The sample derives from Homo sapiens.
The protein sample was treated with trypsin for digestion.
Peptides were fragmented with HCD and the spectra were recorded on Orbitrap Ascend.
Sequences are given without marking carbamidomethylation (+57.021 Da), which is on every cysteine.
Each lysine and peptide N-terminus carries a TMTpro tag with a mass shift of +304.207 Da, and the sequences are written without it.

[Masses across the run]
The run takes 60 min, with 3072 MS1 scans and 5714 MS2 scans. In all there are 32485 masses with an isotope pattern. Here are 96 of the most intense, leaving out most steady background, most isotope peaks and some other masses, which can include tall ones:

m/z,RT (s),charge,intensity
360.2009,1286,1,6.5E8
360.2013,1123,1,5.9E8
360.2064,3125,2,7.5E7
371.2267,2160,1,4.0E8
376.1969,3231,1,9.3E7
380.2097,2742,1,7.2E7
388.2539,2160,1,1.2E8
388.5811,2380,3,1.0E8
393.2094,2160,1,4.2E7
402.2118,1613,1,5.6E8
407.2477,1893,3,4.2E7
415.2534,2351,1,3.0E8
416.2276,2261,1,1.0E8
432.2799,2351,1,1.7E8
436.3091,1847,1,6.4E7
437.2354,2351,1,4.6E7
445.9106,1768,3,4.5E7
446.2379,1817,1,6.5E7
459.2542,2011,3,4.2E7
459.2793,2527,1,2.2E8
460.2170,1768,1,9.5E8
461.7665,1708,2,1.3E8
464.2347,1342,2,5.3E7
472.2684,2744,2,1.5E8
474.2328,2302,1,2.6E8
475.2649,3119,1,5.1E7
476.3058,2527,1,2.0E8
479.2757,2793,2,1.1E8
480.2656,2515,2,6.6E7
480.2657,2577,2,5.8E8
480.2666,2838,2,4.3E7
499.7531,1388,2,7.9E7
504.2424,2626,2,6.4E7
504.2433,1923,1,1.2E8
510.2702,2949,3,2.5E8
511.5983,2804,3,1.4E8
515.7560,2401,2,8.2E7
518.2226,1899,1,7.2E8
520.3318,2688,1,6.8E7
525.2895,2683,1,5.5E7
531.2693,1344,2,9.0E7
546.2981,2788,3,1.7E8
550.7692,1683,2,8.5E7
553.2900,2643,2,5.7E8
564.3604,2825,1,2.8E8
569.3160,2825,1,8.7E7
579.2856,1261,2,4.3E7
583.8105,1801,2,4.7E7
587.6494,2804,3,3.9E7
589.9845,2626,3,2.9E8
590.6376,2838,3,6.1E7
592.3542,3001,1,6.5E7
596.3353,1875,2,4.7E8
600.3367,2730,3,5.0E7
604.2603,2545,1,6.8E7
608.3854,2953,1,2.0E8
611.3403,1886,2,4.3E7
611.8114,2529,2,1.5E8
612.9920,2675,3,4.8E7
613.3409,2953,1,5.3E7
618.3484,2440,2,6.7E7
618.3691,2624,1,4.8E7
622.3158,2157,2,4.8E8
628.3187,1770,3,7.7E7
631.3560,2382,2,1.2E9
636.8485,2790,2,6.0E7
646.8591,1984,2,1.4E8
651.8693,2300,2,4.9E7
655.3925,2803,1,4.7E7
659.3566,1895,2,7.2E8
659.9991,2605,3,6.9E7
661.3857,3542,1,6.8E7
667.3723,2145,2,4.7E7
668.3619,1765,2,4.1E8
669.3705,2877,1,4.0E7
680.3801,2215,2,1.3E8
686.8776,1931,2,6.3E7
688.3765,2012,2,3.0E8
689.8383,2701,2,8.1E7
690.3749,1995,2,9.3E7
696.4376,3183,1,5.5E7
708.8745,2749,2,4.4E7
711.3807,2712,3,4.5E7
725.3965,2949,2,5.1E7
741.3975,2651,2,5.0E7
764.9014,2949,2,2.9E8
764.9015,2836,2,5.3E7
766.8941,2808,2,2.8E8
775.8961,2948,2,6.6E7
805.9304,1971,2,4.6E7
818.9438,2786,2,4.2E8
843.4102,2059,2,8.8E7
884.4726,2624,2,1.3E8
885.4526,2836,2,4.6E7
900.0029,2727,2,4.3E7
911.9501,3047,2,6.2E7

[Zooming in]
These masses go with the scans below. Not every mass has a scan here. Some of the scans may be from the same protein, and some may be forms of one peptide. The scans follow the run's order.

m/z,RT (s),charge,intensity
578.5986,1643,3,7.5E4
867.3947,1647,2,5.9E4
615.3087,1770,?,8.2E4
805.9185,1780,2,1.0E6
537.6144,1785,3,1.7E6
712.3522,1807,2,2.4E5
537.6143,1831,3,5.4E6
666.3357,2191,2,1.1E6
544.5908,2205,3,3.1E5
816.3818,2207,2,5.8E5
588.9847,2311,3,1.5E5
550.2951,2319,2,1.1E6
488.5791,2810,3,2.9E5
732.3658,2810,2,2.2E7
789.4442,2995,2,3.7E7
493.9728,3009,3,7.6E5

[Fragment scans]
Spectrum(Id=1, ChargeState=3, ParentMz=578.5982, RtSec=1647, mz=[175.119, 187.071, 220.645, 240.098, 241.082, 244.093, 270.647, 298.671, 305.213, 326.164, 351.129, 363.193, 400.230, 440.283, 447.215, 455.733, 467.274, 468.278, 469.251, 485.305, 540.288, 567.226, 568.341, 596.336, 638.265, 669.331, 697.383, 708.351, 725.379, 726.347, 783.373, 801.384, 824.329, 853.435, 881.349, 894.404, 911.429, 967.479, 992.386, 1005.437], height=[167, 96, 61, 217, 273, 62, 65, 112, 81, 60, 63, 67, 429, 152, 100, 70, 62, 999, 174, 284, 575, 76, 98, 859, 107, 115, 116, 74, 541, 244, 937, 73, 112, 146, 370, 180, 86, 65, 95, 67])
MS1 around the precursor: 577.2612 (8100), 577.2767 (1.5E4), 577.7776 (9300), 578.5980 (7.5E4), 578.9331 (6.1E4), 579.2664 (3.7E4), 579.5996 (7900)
Candidate sequences:
1. YQEQGGEAS(ph)PQR, 99%
Fragment matches:
mz,ion
175.12,y1
187.07,int. GE
244.09,int. GGE
270.65,y5-H3PO4(2+)
305.21,intact tag
400.23,y3
440.28,a1
468.28,b1
469.25,y4-H3PO4
540.29,y5-H3PO4
567.23,y4
568.34,a2
596.34,b2
638.27,y5
669.33,y6-H3PO4
697.38,a3
708.35,b3-NH3
725.38,b3
726.35,y7-H3PO4
783.37,y8-H3PO4
824.33,y7
853.44,b4
881.35,y8
911.43,y9-H3PO4
967.48,b6
992.39,y9-NH3

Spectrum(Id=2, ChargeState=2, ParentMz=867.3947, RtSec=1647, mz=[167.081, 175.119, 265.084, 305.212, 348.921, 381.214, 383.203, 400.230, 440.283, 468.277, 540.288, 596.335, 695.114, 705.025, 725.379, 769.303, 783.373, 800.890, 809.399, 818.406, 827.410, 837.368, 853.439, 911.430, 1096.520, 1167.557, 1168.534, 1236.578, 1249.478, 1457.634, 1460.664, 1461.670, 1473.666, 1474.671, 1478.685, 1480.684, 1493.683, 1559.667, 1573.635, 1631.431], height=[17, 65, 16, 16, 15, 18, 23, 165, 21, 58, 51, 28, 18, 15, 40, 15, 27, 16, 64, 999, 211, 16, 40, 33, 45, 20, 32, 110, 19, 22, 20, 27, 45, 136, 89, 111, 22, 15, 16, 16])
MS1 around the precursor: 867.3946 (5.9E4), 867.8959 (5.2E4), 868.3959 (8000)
The same neutral mass as scan 1, at another charge and at about the same time. Shared peaks include that scan's b1, b2, b3, b4, y1 and y3.
Candidate sequences:
1. YQEQGGEAS(ph)PQR, 99%
Fragment matches:
mz,ion
175.12,y1
305.21,intact tag
383.20,y3-NH3
400.23,y3
440.28,a1
468.28,b1
540.29,y5-H3PO4
596.34,b2
725.38,b3
783.37,y8-H3PO4
818.41,parent-H3PO4(2+)
853.44,b4
911.43,y9-H3PO4
1096.52,b7
1167.56,b8
1168.53,y11-H3PO4
1236.58,b9-H3PO4
1249.48,y11-NH3
1559.67,b11

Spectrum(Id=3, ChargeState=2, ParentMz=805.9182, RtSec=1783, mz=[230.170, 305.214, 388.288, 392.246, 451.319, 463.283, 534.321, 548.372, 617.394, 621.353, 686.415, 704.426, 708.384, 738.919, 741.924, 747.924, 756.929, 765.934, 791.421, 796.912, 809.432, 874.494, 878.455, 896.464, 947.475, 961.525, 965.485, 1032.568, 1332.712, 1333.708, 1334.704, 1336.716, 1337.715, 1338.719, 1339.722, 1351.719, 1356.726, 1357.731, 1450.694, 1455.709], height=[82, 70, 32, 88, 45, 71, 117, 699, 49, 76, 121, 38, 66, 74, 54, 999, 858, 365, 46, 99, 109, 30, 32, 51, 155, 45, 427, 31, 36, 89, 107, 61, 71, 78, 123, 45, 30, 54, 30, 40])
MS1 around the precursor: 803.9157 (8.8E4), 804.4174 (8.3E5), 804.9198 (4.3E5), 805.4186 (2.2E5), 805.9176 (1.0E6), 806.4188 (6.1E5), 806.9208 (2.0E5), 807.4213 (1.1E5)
Candidate sequences:
1. SAASSTSS(ph)PK, 99%
Fragment matches:
mz,ion
305.21,intact tag
392.25,b1
451.32,y1
463.28,b2
534.32,b3
548.37,y2
617.39,y3-H3PO4
621.35,b4
704.43,y4-H3PO4
708.38,b5
756.93,parent-H3PO4(2+)
791.42,b6-H2O
796.91,parent-H2O(2+)
809.43,b6
878.46,b7-H2O
896.46,b7
965.49,b8-H3PO4

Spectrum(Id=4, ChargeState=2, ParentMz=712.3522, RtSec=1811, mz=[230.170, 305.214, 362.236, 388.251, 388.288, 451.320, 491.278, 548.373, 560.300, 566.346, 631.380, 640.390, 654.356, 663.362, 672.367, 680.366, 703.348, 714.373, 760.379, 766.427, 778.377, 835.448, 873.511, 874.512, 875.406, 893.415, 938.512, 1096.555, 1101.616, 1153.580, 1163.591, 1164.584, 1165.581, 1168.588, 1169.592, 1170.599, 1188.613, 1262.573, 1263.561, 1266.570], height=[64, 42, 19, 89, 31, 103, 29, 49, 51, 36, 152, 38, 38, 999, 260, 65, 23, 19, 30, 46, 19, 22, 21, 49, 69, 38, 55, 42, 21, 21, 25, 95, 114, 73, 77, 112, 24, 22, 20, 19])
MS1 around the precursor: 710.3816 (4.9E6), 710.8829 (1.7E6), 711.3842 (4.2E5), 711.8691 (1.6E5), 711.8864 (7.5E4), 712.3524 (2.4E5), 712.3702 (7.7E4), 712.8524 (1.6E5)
Candidate sequences:
1. GES(ph)AEDK, 99%
Fragment matches:
mz,ion
305.21,intact tag
362.24,b1
451.32,y1
491.28,b2
560.30,b3-H3PO4
566.35,y2
663.36,parent-H3PO4(2+)
703.35,parent-H2O(2+)
760.38,b5-H3PO4
766.43,y4
835.45,y5-H3PO4
875.41,b6-H3PO4

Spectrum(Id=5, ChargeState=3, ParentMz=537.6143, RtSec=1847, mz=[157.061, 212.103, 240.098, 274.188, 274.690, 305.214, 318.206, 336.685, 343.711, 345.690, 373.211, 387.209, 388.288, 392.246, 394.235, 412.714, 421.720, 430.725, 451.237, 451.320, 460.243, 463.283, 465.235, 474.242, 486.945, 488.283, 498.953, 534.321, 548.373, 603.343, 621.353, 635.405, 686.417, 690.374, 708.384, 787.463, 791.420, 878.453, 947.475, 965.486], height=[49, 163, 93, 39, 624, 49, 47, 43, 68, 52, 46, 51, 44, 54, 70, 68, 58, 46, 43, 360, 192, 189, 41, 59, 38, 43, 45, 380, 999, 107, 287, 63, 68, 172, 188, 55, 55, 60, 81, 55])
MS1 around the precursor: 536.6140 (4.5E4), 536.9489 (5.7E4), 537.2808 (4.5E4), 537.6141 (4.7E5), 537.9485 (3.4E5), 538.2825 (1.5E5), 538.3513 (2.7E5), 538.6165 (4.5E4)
The same neutral mass as scan 3, at another charge. A modification may sit on another residue here, which would move the fragments between the two sites. Shared peaks include that scan's b1, b2, b3, b4, b5, y1 and y2.
Candidate sequences:
1. SAASSTS(ph)SPK, 60%
2. SAASST(ph)SSPK, 25%
3. SAASS(ph)TSSPK, 10%
Localization is not certain.
Fragment matches (best match):
mz,ion
274.69,y2(2+)
305.21,intact tag
318.21,y3(2+)
392.25,b1
451.32,y1
463.28,b2
534.32,b3
548.37,y2
603.34,b4-H2O
621.35,b4
635.41,y3
690.37,b5-H2O
708.38,b5
791.42,b6-H2O
878.45,b7-H3PO4
965.49,b8-H3PO4

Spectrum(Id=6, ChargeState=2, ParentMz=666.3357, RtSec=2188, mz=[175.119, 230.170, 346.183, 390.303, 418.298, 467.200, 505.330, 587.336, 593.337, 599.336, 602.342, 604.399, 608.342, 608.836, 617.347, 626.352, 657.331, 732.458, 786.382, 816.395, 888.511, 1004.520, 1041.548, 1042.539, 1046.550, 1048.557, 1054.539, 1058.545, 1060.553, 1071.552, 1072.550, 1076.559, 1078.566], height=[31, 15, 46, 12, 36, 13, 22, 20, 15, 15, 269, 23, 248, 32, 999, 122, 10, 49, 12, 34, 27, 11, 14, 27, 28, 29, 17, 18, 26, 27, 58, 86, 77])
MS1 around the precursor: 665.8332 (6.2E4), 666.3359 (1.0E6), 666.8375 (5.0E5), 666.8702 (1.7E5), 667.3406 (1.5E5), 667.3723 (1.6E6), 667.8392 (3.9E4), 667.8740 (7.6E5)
Candidate sequences:
1. LSVQSS(ph)GNR, 65%
2. LSVQS(ph)SGNR, 35%
Localization is not certain.
Fragment matches (best match):
mz,ion
175.12,y1
346.18,y3
390.30,a1
418.30,b1
505.33,b2
604.40,b3
617.35,parent-H3PO4(2+)
657.33,parent-H2O(2+)
732.46,b4
816.40,y8-H3PO4
888.51,b6-H3PO4

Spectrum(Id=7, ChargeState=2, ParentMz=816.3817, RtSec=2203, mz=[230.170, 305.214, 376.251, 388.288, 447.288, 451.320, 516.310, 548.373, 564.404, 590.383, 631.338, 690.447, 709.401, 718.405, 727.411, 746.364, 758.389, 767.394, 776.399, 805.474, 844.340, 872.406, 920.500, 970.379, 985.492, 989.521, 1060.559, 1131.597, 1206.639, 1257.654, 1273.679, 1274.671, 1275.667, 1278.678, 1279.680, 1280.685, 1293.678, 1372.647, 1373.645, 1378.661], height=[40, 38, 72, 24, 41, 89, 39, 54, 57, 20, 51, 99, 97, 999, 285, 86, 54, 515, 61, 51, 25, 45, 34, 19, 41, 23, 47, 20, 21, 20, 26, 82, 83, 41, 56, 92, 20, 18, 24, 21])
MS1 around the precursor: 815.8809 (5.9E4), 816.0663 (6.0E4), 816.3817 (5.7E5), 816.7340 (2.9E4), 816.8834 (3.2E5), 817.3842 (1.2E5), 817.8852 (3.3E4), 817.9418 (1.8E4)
Candidate sequences:
1. AAS(ph)DDGS(ph)LK, 99%
Fragment matches:
mz,ion
305.21,intact tag
376.25,b1
447.29,b2
451.32,y1
516.31,b3-H3PO4
564.40,y2
631.34,b4-H3PO4
690.45,y4-H3PO4
746.36,b5-H3PO4
767.39,parent-H3PO4(2+)
805.47,y5-H3PO4
844.34,b5
920.50,y6-H3PO4
970.38,b7-H3PO4

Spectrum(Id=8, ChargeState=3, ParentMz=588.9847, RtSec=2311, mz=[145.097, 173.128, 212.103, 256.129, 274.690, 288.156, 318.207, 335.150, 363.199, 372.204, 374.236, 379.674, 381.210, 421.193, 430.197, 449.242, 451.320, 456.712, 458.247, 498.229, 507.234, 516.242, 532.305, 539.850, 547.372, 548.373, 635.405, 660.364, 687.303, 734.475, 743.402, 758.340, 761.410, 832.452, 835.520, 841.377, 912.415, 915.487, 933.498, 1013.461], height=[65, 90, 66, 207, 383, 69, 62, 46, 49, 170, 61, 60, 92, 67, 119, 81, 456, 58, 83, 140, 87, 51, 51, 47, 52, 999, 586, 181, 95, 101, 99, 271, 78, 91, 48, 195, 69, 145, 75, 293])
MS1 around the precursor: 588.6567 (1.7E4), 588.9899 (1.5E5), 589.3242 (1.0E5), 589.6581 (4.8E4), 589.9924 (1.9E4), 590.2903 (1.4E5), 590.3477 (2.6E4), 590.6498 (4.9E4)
Candidate sequences:
1. S(ph)GTGATATVSPK, 80%
2. SGT(ph)GATATVSPK, 20%
Localization is not certain.
Fragment matches (best match):
mz,ion
274.69,y2(2+)
288.16,int. TVS
318.21,y3(2+)
451.32,y1
532.31,b3-H3PO4
548.37,y2
635.41,y3
660.36,b5-H3PO4
687.30,b4
734.48,y4
758.34,b5
761.41,b6-H3PO4
832.45,b7-H3PO4
835.52,y5
841.38,b6-H2O
912.42,b7-H2O
933.50,b8-H3PO4
1013.46,b8-H2O

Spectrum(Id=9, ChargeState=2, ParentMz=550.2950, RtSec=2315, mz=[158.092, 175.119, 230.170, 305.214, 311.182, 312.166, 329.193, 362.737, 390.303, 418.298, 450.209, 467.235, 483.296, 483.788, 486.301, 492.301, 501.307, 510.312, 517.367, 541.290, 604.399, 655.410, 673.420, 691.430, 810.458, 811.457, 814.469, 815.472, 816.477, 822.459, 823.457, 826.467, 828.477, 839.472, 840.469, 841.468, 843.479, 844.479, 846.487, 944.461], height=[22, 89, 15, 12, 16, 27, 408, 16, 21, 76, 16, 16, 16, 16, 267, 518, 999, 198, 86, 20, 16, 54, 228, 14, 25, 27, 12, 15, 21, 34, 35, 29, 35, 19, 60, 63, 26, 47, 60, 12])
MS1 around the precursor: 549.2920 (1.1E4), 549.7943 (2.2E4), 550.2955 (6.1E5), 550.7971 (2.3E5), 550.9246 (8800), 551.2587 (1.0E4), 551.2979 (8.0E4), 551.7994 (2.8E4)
Candidate sequences:
1. LVSS(ph)PGR, 95%
Fragment matches:
mz,ion
158.09,y1-NH3
175.12,y1
305.21,intact tag
311.18,y3-H2O
312.17,y3-NH3
329.19,y3
390.30,a1
418.30,b1
501.31,parent-H3PO4(2+)
517.37,b2
541.29,parent-H2O(2+)
604.40,b3
673.42,b4-H3PO4

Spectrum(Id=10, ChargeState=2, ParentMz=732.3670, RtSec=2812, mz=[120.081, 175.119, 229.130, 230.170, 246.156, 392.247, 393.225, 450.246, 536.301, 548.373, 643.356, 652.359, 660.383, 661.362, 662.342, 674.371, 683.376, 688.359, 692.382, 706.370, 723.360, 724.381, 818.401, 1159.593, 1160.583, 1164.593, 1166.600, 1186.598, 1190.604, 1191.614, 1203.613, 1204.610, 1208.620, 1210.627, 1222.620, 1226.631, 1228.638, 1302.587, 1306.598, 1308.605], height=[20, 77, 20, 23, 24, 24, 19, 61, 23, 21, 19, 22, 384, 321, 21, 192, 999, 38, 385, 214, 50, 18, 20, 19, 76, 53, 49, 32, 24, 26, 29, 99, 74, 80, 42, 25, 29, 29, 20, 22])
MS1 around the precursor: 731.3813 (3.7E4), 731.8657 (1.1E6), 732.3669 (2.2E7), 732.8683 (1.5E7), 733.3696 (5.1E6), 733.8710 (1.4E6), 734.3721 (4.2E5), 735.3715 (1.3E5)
Candidate sequences:
1. SGSTS(ph)PLGFAR, 90%
2. SGST(ph)SPLGFAR, 5%
Localization is not certain.
Fragment matches (best match):
mz,ion
120.08,immonium F
175.12,y1
229.13,y2-NH3
246.16,y2
392.25,b1
393.23,y3
450.25,y4
536.30,b3
643.36,y6-NH3
660.38,y6
683.38,parent-H3PO4(2+)
706.37,b5-H3PO4
723.36,parent-H2O(2+)

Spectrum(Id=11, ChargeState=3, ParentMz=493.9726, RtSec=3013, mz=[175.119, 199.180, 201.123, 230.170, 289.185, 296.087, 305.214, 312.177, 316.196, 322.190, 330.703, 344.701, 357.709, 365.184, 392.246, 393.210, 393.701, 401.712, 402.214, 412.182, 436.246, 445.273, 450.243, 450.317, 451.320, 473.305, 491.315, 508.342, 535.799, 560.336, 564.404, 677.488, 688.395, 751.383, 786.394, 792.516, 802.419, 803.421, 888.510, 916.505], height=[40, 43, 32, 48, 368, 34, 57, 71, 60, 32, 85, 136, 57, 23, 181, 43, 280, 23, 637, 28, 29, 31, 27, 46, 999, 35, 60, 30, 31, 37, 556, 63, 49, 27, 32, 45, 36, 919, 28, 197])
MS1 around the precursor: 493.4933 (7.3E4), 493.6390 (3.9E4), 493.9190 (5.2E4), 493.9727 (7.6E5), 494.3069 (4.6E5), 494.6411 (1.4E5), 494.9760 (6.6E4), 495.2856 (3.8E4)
Candidate sequences:
1. SVS(-h2o)QDLIK, 90%
Fragment matches:
mz,ion
305.21,intact tag
392.25,b1
412.18,int. VS(-h2o)QD
451.32,y1
473.31,b2-H2O
491.32,b2
560.34,b3
564.40,y2
677.49,y3
688.40,b4
786.39,b5-NH3
792.52,y4
803.42,b5
888.51,a6
916.51,b6

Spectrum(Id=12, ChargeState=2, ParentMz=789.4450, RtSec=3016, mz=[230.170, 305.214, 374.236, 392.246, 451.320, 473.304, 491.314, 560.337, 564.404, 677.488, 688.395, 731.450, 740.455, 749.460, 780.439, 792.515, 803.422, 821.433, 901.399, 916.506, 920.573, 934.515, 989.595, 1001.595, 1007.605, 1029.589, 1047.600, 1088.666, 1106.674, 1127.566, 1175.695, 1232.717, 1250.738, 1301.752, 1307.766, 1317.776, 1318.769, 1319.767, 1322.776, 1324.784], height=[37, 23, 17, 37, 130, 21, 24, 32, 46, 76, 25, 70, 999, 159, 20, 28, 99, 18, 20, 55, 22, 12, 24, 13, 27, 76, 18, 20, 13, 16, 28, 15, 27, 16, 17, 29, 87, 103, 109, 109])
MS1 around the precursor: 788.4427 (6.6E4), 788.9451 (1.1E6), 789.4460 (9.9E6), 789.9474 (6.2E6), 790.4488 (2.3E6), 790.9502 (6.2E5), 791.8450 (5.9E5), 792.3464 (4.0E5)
Against scan 11, the neutral mass is about 97.98 Da heavier. Recurring here: scan 11's b1, b2, y1, y2, y3 and y4. Shifted by that mass: that scan's b5 to 901.40.
Candidate sequences:
1. SVS(ph)QDLIK, 65%
2. S(ph)VSQDLIK, 35%
Localization is not certain.
Fragment matches (best match):
mz,ion
305.21,intact tag
392.25,b1
451.32,y1
473.30,b2-H2O
491.31,b2
560.34,b3-H3PO4
564.40,y2
677.49,y3
688.40,b4-H3PO4
740.46,parent-H3PO4(2+)
780.44,parent-H2O(2+)
792.52,y4
803.42,b5-H3PO4
901.40,b5
916.51,b6-H3PO4
920.57,y5
989.60,y6-H3PO4
1029.59,b7-H3PO4
1088.67,y7-H3PO4
1127.57,b7

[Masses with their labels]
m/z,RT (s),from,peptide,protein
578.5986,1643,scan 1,YQEQGGEAS(ph)PQR,DBNL
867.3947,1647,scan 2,YQEQGGEAS(ph)PQR,DBNL
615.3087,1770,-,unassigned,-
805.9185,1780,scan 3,SAASSTSS(ph)PK,MARCKS
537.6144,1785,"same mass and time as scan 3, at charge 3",SAASSTSS(ph)PK,MARCKS
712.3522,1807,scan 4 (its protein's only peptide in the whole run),GES(ph)AEDK,HDGFL2 (rests on one peptide)
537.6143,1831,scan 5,SAASSTS(ph)SPK (site uncertain),MARCKS
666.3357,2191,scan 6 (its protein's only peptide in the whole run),LSVQSS(ph)GNR (site uncertain),EXOC1 (rests on one peptide)
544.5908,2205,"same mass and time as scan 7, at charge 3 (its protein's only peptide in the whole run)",AAS(ph)DDGS(ph)LK,MYO18A (rests on one peptide)
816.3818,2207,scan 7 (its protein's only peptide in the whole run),AAS(ph)DDGS(ph)LK,MYO18A (rests on one peptide)
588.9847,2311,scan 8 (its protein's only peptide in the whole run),S(ph)GTGATATVSPK (site uncertain),SETD3 (rests on one peptide)
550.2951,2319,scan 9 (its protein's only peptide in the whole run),LVSS(ph)PGR,C19orf44 (rests on one peptide)
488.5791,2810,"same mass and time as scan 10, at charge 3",SGSTS(ph)PLGFAR (site uncertain),ULK1
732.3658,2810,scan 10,SGSTS(ph)PLGFAR (site uncertain),ULK1
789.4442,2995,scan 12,SVS(ph)QDLIK (site uncertain),LIMCH1
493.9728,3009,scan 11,SVS(-h2o)QDLIK,LIMCH1